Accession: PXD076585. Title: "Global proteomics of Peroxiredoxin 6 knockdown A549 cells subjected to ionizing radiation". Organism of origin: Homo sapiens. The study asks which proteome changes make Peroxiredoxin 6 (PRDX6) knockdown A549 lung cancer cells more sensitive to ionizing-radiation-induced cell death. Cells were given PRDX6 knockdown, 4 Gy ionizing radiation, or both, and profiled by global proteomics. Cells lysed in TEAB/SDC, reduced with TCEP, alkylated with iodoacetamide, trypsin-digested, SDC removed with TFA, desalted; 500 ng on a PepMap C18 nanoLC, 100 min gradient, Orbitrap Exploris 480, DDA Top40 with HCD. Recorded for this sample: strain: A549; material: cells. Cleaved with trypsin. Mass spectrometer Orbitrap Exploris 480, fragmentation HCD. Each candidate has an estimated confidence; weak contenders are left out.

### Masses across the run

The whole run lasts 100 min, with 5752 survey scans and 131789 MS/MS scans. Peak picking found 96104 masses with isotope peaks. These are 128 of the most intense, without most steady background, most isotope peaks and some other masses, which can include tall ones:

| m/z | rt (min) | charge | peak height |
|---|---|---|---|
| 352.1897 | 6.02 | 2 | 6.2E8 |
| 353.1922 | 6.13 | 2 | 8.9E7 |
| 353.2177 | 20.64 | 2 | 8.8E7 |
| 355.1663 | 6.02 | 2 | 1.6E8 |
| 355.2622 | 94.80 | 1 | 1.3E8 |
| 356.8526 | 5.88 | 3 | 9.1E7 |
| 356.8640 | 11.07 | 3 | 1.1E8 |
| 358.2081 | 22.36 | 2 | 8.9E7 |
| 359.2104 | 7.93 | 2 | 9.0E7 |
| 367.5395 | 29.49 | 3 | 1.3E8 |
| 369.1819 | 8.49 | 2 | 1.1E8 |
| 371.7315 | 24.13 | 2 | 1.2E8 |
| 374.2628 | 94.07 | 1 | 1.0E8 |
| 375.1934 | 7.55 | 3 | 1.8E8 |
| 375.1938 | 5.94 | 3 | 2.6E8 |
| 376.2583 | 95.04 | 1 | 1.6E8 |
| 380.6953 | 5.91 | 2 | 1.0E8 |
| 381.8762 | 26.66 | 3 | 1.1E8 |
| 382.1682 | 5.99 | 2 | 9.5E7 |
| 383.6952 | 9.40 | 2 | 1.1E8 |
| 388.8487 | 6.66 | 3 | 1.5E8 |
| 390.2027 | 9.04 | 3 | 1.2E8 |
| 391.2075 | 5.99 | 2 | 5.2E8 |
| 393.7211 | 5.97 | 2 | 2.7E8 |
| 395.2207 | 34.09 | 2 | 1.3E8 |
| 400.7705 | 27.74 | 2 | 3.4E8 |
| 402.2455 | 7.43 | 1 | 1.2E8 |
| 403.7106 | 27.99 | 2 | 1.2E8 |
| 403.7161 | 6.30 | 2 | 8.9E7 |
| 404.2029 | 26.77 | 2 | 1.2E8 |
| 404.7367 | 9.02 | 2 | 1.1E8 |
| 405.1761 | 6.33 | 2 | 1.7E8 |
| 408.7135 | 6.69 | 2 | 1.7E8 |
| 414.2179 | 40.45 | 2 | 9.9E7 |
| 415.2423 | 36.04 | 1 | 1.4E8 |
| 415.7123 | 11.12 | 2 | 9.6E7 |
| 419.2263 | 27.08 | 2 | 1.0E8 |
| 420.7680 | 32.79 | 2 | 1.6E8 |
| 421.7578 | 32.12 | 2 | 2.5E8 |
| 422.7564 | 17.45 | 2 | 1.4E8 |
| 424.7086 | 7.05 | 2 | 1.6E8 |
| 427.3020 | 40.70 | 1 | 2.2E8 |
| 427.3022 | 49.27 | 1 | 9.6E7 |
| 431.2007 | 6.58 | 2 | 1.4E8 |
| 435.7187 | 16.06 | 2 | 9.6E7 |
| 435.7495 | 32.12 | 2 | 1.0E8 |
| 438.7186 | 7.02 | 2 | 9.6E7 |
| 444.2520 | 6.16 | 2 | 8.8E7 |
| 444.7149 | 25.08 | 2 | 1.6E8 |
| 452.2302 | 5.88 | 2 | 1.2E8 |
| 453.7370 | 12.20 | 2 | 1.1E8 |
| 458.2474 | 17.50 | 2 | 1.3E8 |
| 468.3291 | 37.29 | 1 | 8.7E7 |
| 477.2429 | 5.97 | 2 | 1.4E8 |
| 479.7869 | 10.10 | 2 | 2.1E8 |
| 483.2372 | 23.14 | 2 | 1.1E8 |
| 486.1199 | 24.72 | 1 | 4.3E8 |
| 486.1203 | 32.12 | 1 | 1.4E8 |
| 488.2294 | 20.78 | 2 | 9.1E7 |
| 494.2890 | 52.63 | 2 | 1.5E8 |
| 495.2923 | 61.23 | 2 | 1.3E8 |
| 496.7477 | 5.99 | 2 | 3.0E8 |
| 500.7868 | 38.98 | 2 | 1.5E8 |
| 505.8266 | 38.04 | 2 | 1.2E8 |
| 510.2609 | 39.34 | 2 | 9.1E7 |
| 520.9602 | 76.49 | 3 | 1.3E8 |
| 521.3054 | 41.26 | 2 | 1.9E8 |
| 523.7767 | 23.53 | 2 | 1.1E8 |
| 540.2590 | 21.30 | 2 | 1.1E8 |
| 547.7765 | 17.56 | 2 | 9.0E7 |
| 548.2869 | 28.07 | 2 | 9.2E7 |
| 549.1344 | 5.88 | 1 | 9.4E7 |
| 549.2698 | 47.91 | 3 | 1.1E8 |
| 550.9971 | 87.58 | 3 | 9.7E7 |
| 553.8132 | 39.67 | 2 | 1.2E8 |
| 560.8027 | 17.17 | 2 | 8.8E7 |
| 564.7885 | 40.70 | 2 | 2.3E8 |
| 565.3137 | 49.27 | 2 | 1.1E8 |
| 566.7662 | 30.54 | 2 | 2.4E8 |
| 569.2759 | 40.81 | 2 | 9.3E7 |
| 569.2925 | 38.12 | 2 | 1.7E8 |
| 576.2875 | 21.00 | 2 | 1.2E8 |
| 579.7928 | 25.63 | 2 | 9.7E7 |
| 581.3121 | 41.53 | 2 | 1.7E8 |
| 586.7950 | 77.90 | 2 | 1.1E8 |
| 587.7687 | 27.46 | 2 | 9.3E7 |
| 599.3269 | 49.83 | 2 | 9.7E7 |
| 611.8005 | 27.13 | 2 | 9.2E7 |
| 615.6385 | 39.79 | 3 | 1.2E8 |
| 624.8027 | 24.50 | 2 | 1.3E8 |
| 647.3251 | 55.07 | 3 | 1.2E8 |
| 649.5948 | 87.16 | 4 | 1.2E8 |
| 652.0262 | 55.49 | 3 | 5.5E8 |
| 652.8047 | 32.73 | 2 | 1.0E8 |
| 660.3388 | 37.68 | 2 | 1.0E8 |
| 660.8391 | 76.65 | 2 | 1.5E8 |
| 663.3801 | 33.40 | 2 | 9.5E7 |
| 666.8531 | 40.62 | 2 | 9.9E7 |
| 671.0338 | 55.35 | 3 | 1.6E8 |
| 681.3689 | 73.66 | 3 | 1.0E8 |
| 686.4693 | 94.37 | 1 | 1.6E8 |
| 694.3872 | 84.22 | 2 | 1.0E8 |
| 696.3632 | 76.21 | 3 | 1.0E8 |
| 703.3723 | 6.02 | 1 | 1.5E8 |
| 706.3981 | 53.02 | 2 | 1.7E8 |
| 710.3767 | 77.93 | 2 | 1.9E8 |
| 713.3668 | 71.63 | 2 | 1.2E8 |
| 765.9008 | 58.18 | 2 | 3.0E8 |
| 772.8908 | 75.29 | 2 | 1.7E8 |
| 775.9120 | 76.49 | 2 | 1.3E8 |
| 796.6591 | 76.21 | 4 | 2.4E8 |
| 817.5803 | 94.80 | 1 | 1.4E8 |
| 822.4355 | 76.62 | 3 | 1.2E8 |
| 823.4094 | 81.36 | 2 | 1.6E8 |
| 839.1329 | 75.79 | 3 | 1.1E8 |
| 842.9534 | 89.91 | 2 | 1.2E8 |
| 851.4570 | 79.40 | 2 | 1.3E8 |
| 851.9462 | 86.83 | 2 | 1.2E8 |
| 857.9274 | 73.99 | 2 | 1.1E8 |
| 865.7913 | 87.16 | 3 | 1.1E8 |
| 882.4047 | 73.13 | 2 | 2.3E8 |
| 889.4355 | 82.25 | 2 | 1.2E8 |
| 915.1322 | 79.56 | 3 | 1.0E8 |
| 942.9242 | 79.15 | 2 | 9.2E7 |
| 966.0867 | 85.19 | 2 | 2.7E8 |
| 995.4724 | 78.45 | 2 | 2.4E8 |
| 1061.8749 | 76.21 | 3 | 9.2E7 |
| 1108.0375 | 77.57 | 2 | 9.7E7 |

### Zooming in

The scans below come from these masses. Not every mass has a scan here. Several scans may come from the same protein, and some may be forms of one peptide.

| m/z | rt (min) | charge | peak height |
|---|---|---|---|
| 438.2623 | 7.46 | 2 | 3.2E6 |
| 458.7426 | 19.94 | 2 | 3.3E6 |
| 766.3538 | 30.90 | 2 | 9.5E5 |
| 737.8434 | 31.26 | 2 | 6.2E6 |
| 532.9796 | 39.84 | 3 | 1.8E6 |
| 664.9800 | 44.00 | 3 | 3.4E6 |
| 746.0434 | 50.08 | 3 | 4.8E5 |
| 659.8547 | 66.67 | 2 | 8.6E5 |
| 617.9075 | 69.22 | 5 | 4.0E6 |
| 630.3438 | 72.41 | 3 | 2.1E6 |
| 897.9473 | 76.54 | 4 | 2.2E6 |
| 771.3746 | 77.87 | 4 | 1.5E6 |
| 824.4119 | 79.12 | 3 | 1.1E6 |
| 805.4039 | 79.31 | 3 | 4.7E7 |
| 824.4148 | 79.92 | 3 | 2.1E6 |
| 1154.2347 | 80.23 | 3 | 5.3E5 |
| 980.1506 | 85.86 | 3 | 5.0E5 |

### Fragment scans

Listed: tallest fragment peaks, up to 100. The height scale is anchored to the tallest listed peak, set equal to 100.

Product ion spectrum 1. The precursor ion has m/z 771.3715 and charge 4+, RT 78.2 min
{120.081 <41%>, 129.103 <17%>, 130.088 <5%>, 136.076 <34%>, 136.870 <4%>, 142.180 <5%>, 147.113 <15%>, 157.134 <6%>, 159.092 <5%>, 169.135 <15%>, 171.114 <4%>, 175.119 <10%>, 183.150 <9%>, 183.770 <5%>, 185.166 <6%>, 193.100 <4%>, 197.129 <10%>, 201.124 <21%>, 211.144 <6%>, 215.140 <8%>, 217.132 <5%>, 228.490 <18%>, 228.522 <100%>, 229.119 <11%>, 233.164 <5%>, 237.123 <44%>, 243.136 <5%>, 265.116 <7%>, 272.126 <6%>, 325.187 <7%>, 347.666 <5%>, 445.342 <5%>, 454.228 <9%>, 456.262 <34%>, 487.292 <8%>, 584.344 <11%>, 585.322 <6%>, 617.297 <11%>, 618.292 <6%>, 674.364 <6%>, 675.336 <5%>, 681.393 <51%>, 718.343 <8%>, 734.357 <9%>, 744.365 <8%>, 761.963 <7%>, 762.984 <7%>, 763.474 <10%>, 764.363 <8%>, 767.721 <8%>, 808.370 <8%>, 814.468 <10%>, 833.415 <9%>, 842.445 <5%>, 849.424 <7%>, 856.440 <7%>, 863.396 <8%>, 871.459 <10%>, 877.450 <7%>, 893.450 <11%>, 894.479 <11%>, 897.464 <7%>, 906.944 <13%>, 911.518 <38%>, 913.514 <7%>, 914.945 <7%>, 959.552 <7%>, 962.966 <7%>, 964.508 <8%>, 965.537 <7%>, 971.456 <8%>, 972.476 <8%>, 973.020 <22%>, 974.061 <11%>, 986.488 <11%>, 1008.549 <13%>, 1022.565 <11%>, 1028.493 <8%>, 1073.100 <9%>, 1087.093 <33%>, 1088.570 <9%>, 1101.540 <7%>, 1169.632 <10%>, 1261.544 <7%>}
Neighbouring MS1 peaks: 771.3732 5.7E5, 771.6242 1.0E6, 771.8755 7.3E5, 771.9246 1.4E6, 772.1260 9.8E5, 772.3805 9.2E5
Call: TYPVQEYFLEDC(cam)IQMTHFVPPPKDK, very likely
From: ATP-dependent RNA helicase A (DHX9, Q08211)
Labelled peaks: 120.081 is imm F; 129.103 is y1-H2O; 130.088 is y1-NH3; 136.076 is imm Y; 147.113 is y1; 237.123 is a2; 265.116 is b2; 325.187 is internal PVQ; 454.228 is internal PVQE; 487.292 is y4; 584.344 is y5; 617.297 is internal PVQEY; 681.393 is y6; 718.343 is b6; 764.363 is internal PVQEYF; 849.424 is y14++; 863.396 is b7-H2O; 906.944 is y15++; 962.966 is y16-NH3++; 971.456 is y16++; 1101.540 is y18++

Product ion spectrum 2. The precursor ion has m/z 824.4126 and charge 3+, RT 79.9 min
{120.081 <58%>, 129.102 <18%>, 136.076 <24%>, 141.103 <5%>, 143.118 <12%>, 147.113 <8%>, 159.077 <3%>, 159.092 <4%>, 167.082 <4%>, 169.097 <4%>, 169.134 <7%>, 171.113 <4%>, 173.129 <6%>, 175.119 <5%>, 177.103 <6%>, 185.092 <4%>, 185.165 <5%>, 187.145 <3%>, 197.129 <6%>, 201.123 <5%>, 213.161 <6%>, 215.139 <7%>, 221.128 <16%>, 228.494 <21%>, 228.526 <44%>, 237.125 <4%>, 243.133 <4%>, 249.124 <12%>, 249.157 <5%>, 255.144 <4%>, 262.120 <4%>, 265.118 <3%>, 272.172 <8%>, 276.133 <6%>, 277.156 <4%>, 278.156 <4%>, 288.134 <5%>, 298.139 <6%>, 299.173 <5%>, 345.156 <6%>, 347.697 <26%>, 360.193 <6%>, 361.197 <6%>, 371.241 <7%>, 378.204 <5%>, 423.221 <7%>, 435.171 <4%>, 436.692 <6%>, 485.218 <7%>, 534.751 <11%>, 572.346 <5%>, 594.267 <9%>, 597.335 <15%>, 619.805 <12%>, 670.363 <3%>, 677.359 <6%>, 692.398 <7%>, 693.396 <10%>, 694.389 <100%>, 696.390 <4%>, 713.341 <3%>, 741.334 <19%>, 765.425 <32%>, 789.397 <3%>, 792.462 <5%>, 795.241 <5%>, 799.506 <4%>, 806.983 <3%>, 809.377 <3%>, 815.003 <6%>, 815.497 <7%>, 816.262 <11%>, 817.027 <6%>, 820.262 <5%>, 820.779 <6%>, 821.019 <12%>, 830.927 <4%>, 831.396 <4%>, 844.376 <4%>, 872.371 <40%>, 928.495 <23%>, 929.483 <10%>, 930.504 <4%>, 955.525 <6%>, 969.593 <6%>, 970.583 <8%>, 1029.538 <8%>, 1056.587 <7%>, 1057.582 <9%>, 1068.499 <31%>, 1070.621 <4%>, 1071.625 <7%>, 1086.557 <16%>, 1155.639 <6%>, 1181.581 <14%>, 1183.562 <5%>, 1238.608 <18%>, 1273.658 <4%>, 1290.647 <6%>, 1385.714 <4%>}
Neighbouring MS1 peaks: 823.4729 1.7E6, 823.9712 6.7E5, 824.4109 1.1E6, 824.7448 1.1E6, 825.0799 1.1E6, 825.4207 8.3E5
Call: (cam)-LNDGHFMPVLGFGTYAPPEVPR, likely; LNDGH(cam)FMPVLGFGTYAPPEVPR, long shot; LND(cam)GHFMPVLGFGTYAPPEVPR, long shot
Same sequence; the site is what is uncertain.
From: Aldo-keto reductase family 1 member C3 (AKR1C3, P42330) (or a close relative)
Labelled peaks (top candidate): 120.081 is imm F; 136.076 is imm Y; 141.103 is internal AP-CO; 143.118 is a1; 159.077 is internal GT; 169.097 is internal AP; 169.134 is internal PV-CO; 171.113 is b1; 175.119 is y1; 185.165 is internal VL-CO; 197.129 is internal PV; 213.161 is internal VL; 237.125 is internal TY-CO; 255.144 is y2-NH3; 262.120 is internal GFG; 265.118 is internal TY; 272.172 is y2; 299.173 is y5++; 347.697 is y6++; 371.241 is y3; 436.692 is b7++; 485.218 is b8++; 534.751 is b9++; 594.267 is b5; 597.335 is y5; 619.805 is b11++; 677.359 is y6-NH3; 694.389 is y6; 713.341 is b13-NH3++; 741.334 is b6; 765.425 is y7; 844.376 is a7; 872.371 is b7; 928.495 is y8; 1029.538 is y9; 1068.499 is b9; 1086.557 is y10; 1181.581 is b10; 1238.608 is b11; 1290.647 is y12; 1385.714 is y13-H2O

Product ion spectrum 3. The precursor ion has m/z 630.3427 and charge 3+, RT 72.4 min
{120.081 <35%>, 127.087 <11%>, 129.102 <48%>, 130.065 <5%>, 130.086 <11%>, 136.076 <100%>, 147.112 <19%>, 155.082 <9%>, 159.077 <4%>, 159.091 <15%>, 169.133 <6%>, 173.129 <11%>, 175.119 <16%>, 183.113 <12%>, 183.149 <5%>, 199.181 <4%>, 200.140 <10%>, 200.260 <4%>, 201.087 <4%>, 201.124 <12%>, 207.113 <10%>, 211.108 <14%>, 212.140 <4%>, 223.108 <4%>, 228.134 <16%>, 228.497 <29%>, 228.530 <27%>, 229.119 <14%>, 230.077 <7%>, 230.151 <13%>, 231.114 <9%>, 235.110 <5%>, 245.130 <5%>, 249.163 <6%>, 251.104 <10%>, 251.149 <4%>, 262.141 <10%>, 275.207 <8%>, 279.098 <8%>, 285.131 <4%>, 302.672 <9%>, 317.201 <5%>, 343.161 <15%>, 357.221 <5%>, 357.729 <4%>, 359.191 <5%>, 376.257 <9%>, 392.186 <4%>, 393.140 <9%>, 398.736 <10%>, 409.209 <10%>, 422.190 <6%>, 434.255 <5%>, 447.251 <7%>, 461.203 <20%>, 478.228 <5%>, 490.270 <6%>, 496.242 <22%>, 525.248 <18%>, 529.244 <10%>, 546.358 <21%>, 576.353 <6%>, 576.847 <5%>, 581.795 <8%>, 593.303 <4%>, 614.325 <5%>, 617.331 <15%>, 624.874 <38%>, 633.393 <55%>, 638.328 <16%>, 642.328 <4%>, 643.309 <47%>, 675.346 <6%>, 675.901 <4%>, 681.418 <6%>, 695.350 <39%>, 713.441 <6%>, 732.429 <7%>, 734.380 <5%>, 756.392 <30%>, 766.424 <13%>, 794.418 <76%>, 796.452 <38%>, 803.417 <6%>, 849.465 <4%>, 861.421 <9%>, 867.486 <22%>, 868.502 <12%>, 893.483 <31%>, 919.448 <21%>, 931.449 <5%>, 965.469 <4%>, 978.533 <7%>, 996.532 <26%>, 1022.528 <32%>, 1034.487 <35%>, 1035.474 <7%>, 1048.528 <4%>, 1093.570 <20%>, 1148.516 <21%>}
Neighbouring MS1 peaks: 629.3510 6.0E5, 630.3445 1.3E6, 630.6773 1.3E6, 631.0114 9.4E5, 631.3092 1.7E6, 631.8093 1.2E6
Call: (pyro)-QLYHLGVVEAYSGLTKK, near certain
From: ATP-dependent RNA helicase A (DHX9, Q08211)
Labelled peaks: 129.102 is y1-H2O; 130.086 is y1-NH3; 136.076 is imm Y; 147.112 is y1; 201.087 is internal EA; 201.124 is internal VE-CO; 207.113 is b2-H2O; 211.108 is internal VE-H2O; 212.140 is internal TK-H2O; 223.108 is internal YS-CO; 229.119 is internal VE; 230.151 is internal TK; 251.104 is internal YS; 251.149 is internal HL; 275.207 is y2; 317.201 is y6++; 359.191 is internal SGLT; 376.257 is y3; 398.736 is y7++; 434.255 is y8++; 447.251 is b8++; 525.248 is b4; 546.358 is y5; 633.393 is y6; 638.328 is b5; 695.350 is b6; 766.424 is a7; 794.418 is b7; 796.452 is y7; 867.486 is y8; 893.483 is b8; 978.533 is y9-H2O; 996.532 is y9; 1022.528 is b9; 1093.570 is b10
Probable second peptide in the scan: LNDYIFSFDK, charge 2, m/z 631.31; its peaks: 228.134 is b2; 262.141 is y2; 343.161 is b3; 409.209 is y3; 496.242 is y4; 643.309 is y5; 756.392 is y6; 919.448 is y7; 1034.487 is y8; 1148.516 is y9

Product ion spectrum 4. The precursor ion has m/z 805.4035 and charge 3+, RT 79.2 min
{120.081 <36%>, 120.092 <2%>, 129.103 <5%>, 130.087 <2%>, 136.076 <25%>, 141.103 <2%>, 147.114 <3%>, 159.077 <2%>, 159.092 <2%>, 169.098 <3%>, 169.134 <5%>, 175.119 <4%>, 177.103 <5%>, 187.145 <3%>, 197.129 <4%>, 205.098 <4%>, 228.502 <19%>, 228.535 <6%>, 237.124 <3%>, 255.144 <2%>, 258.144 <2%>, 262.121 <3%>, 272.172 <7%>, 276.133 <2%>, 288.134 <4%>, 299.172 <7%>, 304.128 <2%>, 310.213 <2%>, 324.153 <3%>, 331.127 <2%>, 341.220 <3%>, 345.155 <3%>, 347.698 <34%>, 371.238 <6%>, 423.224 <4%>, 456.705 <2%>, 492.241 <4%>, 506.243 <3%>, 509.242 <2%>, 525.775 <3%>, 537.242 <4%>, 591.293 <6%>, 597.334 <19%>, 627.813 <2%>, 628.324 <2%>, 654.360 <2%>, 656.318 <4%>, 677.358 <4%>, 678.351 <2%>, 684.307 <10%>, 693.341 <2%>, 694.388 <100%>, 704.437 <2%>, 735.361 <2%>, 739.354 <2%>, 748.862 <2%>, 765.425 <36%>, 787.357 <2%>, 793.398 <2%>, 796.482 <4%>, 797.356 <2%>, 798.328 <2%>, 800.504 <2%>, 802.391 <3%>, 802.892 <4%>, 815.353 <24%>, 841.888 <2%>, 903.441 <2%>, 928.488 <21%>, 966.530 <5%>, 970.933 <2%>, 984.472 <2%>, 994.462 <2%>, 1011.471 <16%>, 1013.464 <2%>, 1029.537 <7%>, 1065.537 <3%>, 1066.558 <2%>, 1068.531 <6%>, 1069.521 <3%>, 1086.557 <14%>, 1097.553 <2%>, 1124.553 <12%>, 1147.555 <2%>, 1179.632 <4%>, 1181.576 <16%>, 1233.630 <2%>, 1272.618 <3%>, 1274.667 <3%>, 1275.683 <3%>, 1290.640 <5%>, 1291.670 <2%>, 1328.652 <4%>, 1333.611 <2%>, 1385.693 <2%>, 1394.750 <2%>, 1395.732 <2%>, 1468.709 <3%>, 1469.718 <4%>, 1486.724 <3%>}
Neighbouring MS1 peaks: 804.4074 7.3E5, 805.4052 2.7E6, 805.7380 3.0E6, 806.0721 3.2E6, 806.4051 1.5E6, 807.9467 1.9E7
Call: LNDGHFMPVLGFGTYAPPEVPR, near certain
From: Aldo-keto reductase family 1 member C3 (AKR1C3, P42330) (or a close relative)
Labelled peaks: 120.081 is imm F; 136.076 is imm Y; 141.103 is internal AP-CO; 159.077 is internal GT; 169.098 is internal AP; 169.134 is internal PV-CO; 175.119 is y1; 177.103 is internal GF-CO; 197.129 is internal PV; 205.098 is internal GF; 255.144 is y2-NH3; 262.121 is internal GFG; 272.172 is y2; 299.172 is y5++; 310.213 is internal PVL; 324.153 is internal PPE; 347.698 is y6++; 371.238 is y3; 423.224 is internal PPEV; 456.705 is b8++; 506.243 is b9++; 537.242 is b5; 591.293 is b11++; 597.334 is y5; 656.318 is b12-NH3++; 677.358 is y6-NH3; 684.307 is b6; 693.341 is b13++; 694.388 is y6; 765.425 is y7; 787.357 is a7; 798.328 is b7-NH3; 815.353 is b7; 928.488 is y8; 1011.471 is b9; 1029.537 is y9; 1069.521 is y10-NH3; 1086.557 is y10; 1124.553 is b10; 1181.576 is b11; 1233.630 is y11; 1290.640 is y12; 1328.652 is b12; 1468.709 is b14-H2O; 1469.718 is b14-H2O M+1; 1486.724 is b14

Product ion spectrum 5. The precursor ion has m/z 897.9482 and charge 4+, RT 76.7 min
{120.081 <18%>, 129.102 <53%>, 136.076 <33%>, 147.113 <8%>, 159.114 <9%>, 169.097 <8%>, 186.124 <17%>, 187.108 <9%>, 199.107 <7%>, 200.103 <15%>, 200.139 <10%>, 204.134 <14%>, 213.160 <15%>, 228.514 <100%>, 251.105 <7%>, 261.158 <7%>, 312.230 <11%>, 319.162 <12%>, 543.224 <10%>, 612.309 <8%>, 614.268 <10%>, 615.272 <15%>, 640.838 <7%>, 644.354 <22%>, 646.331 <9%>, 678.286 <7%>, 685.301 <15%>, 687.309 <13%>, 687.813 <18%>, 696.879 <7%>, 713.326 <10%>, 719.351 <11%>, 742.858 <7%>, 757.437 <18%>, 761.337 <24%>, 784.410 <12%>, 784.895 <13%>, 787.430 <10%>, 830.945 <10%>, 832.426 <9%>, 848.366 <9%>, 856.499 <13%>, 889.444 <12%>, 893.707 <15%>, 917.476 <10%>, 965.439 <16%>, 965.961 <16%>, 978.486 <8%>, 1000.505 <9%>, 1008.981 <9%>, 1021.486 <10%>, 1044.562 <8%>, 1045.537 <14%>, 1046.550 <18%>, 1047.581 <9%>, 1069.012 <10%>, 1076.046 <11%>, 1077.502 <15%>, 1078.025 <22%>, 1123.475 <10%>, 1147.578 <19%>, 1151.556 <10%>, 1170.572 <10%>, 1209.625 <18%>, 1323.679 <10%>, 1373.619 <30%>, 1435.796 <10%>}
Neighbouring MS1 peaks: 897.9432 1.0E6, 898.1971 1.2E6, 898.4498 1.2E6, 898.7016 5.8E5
Call: KAQLDYVDLYLIHSPMSLKPGEELSPTDEN(deam)GK, very likely
From: Aldo-keto reductase family 1 member C3 (AKR1C3, P42330)
Labelled peaks: 129.102 is y1-H2O; 136.076 is imm Y; 147.113 is y1; 186.124 is y2-H2O; 187.108 is y2-NH3; 200.139 is b2; 204.134 is y2; 319.162 is y3; 687.309 is y13++; 687.813 is y13++ M+1; 761.337 is y7; 848.366 is y8; 893.707 is precursor-NH3++++; 1008.981 is y19++; 1044.562 is b18++; 1046.550 is b9; 1069.012 is y20-NH3++; 1077.502 is y20++; 1209.625 is b10; 1373.619 is y13; 1435.796 is b12

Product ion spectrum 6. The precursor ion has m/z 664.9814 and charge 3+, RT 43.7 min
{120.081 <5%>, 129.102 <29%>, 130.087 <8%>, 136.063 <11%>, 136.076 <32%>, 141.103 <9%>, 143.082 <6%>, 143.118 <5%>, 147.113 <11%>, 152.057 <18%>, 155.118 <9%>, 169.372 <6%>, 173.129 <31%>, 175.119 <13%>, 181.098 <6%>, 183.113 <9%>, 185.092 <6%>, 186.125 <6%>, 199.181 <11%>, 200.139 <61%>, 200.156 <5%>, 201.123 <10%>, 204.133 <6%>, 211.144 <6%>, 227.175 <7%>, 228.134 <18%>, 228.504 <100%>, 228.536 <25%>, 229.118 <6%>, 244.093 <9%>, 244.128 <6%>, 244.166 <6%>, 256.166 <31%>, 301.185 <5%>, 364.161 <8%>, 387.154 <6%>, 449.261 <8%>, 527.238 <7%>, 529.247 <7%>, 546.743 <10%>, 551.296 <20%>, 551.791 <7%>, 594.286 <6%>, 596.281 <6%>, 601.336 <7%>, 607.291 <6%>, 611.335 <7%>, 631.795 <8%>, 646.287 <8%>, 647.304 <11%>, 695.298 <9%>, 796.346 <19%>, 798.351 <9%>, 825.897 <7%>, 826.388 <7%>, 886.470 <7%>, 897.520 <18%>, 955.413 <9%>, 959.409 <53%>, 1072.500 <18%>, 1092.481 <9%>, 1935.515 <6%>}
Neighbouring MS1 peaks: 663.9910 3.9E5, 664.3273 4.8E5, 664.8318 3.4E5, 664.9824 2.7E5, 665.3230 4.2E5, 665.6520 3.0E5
Call: no peptide assigned

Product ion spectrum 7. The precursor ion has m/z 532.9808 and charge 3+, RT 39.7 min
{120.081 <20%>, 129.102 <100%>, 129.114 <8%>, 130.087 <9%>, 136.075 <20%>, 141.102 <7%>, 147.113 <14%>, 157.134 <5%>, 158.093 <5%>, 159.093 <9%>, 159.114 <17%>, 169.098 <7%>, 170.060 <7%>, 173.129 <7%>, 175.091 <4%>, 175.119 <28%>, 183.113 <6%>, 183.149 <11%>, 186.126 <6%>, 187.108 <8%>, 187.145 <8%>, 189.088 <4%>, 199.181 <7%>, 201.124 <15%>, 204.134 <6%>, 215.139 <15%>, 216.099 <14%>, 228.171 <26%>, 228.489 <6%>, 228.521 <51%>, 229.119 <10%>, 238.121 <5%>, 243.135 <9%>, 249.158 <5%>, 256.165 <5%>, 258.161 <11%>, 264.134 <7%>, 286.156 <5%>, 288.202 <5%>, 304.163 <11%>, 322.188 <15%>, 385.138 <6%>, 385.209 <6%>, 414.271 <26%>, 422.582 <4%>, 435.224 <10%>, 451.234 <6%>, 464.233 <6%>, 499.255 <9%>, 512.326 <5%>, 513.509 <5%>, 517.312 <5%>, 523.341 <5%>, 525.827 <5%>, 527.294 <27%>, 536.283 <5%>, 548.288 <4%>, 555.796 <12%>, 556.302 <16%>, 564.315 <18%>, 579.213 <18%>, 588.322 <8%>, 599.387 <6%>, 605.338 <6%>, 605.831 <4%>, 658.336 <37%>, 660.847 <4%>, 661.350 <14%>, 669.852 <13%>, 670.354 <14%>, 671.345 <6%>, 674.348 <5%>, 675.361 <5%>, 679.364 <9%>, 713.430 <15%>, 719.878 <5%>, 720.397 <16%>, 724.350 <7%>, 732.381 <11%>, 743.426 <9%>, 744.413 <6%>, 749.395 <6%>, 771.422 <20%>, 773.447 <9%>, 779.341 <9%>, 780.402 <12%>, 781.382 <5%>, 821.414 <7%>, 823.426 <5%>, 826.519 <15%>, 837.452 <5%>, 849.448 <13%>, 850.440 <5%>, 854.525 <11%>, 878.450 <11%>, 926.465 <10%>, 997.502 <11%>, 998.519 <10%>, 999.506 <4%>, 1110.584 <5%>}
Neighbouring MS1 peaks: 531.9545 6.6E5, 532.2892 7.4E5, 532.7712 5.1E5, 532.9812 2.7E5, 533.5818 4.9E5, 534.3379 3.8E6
Call: RQLEMILNK(cam)PGLK, very likely
From: Aldo-keto reductase family 1 member C3 (AKR1C3, P42330) (or a close relative)
Labelled peaks: 129.102 is y1-H2O; 129.114 is a1; 130.087 is y1-NH3; 147.113 is y1; 159.114 is y3++; 414.271 is y4; 527.294 is b4; 599.387 is y5; 658.336 is b5; 713.430 is y6; 743.426 is a6; 771.422 is b6; 826.519 is y7

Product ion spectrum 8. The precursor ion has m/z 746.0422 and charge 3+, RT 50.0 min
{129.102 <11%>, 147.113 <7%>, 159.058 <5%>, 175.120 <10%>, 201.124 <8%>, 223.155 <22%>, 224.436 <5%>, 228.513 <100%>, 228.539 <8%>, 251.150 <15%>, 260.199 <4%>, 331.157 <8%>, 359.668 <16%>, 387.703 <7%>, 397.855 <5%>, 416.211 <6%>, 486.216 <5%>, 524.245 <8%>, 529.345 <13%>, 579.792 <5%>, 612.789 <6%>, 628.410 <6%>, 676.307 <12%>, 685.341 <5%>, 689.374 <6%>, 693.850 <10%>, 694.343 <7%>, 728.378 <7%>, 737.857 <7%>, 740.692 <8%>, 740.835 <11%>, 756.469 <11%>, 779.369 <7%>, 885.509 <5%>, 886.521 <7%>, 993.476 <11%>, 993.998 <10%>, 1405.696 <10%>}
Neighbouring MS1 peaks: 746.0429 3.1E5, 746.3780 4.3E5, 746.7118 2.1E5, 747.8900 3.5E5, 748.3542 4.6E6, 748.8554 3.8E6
Call: HIDSAH(cam)LYNNEEQVGLAIR, likely
From: Aldo-keto reductase family 1 member C3 (AKR1C3, P42330) (or a close relative), if the peptide is right
Labelled peaks: 175.120 is y1; 223.155 is a2; 251.150 is b2; 359.668 is b6++; 416.211 is b7++; 486.216 is internal EEQV; 524.245 is b5; 529.345 is y5; 628.410 is y6; 676.307 is b11++; 694.343 is y12-H2O++; 740.835 is b12++; 756.469 is y7; 885.509 is y8; 993.476 is y17++; 1405.696 is y12

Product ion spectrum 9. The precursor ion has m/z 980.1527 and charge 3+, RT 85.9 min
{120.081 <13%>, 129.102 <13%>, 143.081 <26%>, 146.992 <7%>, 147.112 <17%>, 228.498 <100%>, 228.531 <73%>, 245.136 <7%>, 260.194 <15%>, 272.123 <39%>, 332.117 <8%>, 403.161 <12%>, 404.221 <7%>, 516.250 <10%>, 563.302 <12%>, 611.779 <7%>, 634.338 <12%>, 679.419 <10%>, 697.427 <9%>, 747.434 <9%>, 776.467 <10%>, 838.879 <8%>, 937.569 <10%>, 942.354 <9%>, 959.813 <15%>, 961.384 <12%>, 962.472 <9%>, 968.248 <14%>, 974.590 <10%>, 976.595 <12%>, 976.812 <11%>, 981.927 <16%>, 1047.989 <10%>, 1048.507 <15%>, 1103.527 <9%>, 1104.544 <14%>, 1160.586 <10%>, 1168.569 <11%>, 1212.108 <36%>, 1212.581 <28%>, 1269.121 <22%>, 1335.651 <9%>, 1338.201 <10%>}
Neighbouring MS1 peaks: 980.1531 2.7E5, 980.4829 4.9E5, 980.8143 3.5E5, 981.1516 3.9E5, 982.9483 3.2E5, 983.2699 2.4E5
Call: AAEMLSQLDLFSRNEDLEEIASTDLK, very likely
From: Immunoglobulin-binding protein 1 (IGBP1, P78318)
Labelled peaks: 120.081 is imm F; 129.102 is y1-H2O; 143.081 is b2; 147.112 is y1; 260.194 is y2; 272.123 is b3; 403.161 is b4; 516.250 is b5; 563.302 is y5; 634.338 is y6; 747.434 is y7; 1047.989 is y18++; 1104.544 is y19++; 1168.569 is y20++; 1212.108 is y21++

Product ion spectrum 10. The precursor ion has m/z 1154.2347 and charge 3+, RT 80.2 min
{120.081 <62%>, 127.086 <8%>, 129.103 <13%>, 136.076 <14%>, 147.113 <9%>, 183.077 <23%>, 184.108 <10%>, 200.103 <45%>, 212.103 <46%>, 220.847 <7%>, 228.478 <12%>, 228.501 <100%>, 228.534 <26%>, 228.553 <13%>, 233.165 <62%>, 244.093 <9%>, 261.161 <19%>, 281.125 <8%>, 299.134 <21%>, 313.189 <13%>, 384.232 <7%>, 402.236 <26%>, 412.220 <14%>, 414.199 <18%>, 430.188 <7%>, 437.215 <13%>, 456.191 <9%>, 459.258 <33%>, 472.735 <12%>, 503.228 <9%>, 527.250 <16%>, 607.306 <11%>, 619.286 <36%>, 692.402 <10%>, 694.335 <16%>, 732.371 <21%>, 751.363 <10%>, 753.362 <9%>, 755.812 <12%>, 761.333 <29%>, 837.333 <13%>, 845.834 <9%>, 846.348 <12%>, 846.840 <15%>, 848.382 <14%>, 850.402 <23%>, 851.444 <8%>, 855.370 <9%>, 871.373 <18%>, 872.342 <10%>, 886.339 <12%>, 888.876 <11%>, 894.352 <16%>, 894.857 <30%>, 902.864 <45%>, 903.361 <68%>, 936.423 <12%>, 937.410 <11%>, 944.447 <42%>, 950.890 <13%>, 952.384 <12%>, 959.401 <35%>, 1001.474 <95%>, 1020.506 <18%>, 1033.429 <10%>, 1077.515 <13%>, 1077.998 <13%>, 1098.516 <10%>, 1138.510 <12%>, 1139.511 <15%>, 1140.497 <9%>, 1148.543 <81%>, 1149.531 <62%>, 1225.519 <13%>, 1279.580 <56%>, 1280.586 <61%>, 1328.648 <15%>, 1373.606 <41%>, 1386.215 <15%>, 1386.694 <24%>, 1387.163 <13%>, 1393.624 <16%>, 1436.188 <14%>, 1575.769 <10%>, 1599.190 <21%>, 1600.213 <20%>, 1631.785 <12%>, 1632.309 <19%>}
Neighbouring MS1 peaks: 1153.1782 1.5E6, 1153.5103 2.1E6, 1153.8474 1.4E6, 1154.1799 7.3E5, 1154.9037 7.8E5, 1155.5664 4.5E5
Call: not identified

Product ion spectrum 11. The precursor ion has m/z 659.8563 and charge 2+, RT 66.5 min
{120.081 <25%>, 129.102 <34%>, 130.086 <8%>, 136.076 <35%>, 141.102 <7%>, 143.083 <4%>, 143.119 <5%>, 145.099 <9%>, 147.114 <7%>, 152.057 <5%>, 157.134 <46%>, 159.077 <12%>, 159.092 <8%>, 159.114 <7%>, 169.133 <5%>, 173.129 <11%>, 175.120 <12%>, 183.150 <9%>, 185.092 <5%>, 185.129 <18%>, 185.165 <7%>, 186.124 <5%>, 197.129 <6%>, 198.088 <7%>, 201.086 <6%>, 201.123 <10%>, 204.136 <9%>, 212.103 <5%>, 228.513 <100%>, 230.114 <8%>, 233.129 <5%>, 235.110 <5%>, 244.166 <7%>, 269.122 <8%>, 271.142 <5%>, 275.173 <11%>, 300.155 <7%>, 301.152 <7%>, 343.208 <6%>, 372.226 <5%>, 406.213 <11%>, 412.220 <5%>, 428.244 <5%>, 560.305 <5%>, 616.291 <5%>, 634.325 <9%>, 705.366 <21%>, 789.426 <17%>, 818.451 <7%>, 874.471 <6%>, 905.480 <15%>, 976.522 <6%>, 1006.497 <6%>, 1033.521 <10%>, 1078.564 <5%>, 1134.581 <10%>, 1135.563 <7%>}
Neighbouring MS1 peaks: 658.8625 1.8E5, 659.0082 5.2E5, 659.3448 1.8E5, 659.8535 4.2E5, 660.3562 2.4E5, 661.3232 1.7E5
Call: AITGASLADIM(cam)AK, toss-up; AITGASLADIMAK(cam), long shot
Same sequence; the site is what is uncertain.
From: Large ribosomal subunit protein eL24 (RPL24, P83731), if the peptide is right
Labelled peaks (top candidate): 129.102 is y1-H2O; 130.086 is y1-NH3; 147.114 is y1; 157.134 is a2; 185.129 is b2; 201.123 is y2-NH3; 212.103 is internal TGA-H2O; 230.114 is internal TGA; 300.155 is internal LAD; 406.213 is y3; 634.325 is y5; 705.366 is y6; 818.451 is y7; 905.480 is y8; 976.522 is y9; 1134.581 is y11

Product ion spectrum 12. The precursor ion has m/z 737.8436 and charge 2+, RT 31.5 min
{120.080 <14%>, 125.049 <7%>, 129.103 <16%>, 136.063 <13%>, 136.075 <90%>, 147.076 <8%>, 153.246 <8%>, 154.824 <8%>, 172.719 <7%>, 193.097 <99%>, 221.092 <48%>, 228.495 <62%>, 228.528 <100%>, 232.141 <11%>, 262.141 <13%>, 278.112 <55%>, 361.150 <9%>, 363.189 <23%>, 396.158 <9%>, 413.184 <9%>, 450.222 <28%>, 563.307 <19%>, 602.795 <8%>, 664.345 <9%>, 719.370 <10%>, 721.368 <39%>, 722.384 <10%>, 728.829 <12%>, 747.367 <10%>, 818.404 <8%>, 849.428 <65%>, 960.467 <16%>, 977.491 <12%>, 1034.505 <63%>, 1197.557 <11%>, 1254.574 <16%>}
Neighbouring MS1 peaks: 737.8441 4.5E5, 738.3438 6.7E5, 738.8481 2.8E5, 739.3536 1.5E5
Call: GYGYGQGAGTLSTDK, near certain
From: Cysteine and glycine-rich protein 1 (CSRP1, P21291)
Labelled peaks: 129.103 is y1-H2O; 136.075 is imm Y; 193.097 is a2; 221.092 is b2; 262.141 is y2; 278.112 is b3; 363.189 is y3; 450.222 is y4; 563.307 is y5; 664.345 is y6; 721.368 is y7; 728.829 is precursor-H2O++; 849.428 is y9; 960.467 is y10-NH3; 977.491 is y10; 1034.505 is y11; 1197.557 is y12; 1254.574 is y13

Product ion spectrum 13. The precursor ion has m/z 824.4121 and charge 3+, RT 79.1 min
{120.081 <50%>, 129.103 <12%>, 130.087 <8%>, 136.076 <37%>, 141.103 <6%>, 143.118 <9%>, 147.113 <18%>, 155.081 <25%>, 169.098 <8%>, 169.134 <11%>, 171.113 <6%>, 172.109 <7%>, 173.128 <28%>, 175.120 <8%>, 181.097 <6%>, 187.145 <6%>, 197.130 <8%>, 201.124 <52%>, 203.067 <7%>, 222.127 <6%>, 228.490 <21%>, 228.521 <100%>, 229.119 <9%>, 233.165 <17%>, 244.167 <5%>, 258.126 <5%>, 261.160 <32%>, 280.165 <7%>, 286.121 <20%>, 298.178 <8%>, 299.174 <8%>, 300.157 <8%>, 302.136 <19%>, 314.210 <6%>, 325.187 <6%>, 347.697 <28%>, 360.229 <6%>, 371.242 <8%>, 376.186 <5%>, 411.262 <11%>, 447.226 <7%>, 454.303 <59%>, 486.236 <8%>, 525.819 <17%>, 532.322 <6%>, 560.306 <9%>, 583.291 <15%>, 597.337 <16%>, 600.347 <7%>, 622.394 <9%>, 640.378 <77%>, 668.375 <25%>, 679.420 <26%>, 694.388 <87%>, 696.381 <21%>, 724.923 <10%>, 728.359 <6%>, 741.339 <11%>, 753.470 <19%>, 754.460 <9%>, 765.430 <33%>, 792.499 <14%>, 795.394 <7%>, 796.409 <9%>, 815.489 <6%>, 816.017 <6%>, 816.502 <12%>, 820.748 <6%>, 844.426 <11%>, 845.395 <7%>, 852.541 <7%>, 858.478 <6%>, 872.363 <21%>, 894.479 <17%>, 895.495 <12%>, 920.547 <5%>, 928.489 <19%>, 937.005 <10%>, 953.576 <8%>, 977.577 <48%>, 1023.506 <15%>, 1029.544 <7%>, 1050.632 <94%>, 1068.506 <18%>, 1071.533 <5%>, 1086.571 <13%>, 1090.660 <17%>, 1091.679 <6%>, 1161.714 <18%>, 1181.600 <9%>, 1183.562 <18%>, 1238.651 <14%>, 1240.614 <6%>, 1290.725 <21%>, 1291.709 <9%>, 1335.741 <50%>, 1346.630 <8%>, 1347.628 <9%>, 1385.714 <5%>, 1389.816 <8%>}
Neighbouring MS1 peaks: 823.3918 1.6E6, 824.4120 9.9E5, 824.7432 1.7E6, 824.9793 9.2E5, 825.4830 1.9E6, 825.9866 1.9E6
Against scan 4, the neutral mass is about 57.03 Da heavier. The peaks in common include that scan's y5, y5++, y6, y6++, y7, y8, y9 and y10. Moved by the same mass: scan 4's b6 to 741.339, b7 to 872.363, b9 to 1068.506, b10 to 1181.600.
Call: (cam)-LNDGHFMPVLGFGTYAPPEVPR, likely; LNDGH(cam)FMPVLGFGTYAPPEVPR, long shot
Same sequence; the site is what is uncertain.
From: Aldo-keto reductase family 1 member C3 (AKR1C3, P42330) (or a close relative)
Labelled peaks (top candidate): 120.081 is imm F; 136.076 is imm Y; 143.118 is a1; 171.113 is b1; 175.120 is y1; 299.174 is y5++; 347.697 is y6++; 371.242 is y3; 597.337 is y5; 694.388 is y6; 741.339 is b6; 765.430 is y7; 845.395 is b15-NH3++; 872.363 is b7; 928.489 is y8; 1029.544 is y9; 1068.506 is b9; 1086.571 is y10; 1181.600 is b10; 1385.714 is y13-H2O

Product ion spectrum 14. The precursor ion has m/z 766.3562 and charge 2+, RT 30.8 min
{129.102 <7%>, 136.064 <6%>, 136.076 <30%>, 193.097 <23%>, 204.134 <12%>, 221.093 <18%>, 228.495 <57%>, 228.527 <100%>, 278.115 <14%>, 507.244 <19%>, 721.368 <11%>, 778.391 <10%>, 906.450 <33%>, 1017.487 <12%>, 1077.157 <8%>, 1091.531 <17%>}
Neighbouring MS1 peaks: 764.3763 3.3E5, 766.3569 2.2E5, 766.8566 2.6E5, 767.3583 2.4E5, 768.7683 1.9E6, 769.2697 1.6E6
Call: GYGYGQGAGTLSTD(cam)K, toss-up; GYGYGQGAGTLSTDK(cam), long shot
Same sequence; the site is what is uncertain.
From: Cysteine and glycine-rich protein 1 (CSRP1, P21291), if the peptide is right
Labelled peaks (top candidate): 129.102 is y1-H2O; 136.076 is imm Y; 193.097 is a2; 221.093 is b2; 278.115 is b3; 507.244 is y4; 721.368 is y6; 778.391 is y7; 906.450 is y9; 1017.487 is y10-NH3; 1091.531 is y11

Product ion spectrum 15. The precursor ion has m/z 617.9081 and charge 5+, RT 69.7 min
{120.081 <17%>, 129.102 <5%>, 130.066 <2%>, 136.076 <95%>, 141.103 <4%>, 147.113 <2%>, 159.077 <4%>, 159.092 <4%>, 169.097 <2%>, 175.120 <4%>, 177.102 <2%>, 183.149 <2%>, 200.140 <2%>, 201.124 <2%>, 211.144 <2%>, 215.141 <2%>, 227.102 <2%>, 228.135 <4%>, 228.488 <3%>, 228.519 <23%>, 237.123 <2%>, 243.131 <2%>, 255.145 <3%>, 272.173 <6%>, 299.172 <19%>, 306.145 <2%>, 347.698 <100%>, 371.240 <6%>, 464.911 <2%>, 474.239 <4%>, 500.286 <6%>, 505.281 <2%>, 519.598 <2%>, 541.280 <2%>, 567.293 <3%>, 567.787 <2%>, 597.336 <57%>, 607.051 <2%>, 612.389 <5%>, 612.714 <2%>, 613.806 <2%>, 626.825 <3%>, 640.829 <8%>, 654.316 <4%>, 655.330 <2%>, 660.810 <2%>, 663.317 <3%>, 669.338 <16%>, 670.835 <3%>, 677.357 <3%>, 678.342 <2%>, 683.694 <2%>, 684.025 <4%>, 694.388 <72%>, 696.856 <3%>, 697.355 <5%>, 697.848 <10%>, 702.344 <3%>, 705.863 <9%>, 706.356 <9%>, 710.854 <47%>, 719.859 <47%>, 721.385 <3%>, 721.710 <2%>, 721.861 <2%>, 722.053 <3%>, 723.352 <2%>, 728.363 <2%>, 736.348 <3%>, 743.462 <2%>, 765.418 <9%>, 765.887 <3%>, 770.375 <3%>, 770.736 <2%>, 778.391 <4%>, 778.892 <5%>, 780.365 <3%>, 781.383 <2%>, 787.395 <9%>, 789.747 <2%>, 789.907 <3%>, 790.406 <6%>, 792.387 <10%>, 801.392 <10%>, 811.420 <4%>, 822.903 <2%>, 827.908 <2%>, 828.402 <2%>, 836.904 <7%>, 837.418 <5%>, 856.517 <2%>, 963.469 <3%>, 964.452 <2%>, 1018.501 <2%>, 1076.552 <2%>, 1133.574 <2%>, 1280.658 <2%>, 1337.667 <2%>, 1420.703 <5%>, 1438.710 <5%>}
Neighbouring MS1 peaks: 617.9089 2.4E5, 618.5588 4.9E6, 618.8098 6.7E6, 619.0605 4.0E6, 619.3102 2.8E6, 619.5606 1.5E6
Call: HQC(cam)VKLNDGHFM(ox)PVLGFGTYAPPEVPR isolated at M+3, toss-up; QHC(cam)VKLNDGHFM(ox)PVLGFGTYAPPEVPR isolated at M+3, long shot
These differ by one swap of neighbours.
From: Aldo-keto reductase family 1 member C3 (AKR1C3, P42330), if the peptide is right
Labelled peaks (top candidate): 120.081 is imm F; 136.076 is imm Y; 141.103 is internal AP-CO; 159.077 is internal GT; 169.097 is internal AP; 175.120 is y1; 200.140 is internal LN-CO; 227.102 is internal PE; 228.135 is internal LN; 255.145 is y2-NH3; 272.173 is y2; 299.172 is y5++; 306.145 is internal FGT; 347.698 is y6++; 371.240 is y3; 500.286 is y4; 597.336 is y5; 677.357 is y6-NH3; 694.388 is y6

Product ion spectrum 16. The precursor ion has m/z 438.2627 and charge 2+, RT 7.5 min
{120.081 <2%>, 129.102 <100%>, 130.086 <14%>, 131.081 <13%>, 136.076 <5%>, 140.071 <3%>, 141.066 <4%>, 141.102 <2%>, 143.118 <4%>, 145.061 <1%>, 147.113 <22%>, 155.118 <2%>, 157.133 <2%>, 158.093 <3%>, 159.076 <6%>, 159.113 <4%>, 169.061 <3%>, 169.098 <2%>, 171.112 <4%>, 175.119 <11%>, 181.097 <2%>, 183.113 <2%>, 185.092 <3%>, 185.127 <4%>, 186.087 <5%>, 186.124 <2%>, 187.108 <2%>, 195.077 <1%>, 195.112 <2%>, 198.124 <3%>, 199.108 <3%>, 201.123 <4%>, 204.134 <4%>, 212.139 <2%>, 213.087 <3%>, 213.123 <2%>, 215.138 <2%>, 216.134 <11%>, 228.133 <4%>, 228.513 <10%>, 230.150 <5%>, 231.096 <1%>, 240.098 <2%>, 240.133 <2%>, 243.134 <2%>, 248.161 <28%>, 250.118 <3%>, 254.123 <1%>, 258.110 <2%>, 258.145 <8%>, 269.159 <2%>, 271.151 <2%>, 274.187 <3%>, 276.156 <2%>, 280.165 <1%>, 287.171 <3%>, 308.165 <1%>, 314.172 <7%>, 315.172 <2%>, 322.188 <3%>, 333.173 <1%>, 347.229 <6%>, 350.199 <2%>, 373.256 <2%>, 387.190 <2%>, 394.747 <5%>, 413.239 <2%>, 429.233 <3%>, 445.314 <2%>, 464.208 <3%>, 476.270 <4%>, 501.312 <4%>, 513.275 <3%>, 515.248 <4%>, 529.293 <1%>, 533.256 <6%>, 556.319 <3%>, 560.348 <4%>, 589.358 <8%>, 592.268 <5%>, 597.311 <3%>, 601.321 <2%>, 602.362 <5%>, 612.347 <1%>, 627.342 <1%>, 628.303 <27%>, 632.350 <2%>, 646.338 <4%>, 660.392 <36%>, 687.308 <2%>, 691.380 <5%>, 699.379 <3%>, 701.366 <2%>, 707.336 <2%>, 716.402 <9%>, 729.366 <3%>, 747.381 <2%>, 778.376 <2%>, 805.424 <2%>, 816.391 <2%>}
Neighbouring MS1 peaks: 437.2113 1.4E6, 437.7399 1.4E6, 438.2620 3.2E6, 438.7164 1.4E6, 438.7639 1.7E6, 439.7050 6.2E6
Call: SKALEVTK, near certain
From: Aldo-keto reductase family 1 member C3 (AKR1C3, P42330)
Labelled peaks: 129.102 is y1-H2O; 130.086 is y1-NH3; 147.113 is y1; 198.124 is b2-H2O; 199.108 is b2-NH3; 216.134 is b2; 230.150 is y2-H2O; 248.161 is y2; 269.159 is b3-H2O; 287.171 is b3; 314.172 is internal ALE; 322.188 is y6-NH3++; 347.229 is y3; 394.747 is y7++; 413.239 is internal ALEV; 476.270 is y4; 529.293 is b5; 589.358 is y5; 660.392 is y6

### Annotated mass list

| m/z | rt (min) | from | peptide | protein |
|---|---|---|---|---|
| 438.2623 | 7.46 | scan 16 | SKALEVTK | AKR1C3 |
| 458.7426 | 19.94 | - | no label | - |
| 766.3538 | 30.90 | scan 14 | GYGYGQGAGTLSTD(cam)K (only a guess) | CSRP1, if the peptide is right |
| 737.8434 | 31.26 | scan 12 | GYGYGQGAGTLSTDK | CSRP1 |
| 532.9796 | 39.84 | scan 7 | RQLEMILNK(cam)PGLK | AKR1C3 (or a close relative) |
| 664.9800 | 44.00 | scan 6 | no label | - |
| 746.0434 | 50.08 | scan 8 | HIDSAH(cam)LYNNEEQVGLAIR (uncertain) | AKR1C3 (or a close relative), if the peptide is right |
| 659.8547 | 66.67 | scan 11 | AITGASLADIM(cam)AK (uncertain) | RPL24, if the peptide is right |
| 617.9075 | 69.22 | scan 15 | HQC(cam)VKLNDGHFM(ox)PVLGFGTYAPPEVPR isolated at M+3 (uncertain) | AKR1C3, if the peptide is right |
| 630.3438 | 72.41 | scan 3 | (pyro)-QLYHLGVVEAYSGLTKK | DHX9 |
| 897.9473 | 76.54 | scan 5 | KAQLDYVDLYLIHSPMSLKPGEELSPTDEN(deam)GK | AKR1C3 |
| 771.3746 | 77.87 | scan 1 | TYPVQEYFLEDC(cam)IQMTHFVPPPKDK | DHX9 |
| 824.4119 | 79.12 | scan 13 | (cam)-LNDGHFMPVLGFGTYAPPEVPR (site uncertain) | AKR1C3 (or a close relative) |
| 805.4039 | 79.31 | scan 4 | LNDGHFMPVLGFGTYAPPEVPR | AKR1C3 (or a close relative) |
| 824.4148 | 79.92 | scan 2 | (cam)-LNDGHFMPVLGFGTYAPPEVPR (site uncertain) | AKR1C3 (or a close relative) |
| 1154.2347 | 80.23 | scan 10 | no label | - |
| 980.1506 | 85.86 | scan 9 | AAEMLSQLDLFSRNEDLEEIASTDLK | IGBP1 |

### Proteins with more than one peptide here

- Scans 1 and 3: 2 peptides of ATP-dependent RNA helicase A (DHX9, Q08211). These scans cover residues 249-265 and 567-591 of its 1270 residues.
- Scans 2, 4, 5, 7, 13 and 16: 4 peptides of Aldo-keto reductase family 1 member C3 (AKR1C3, P42330). These scans cover residues 10-39, 105-136 and 171-183 of its 323 residues. 2 of the peptides could also come from a close relative. Scans 8 and 15 may belong here too.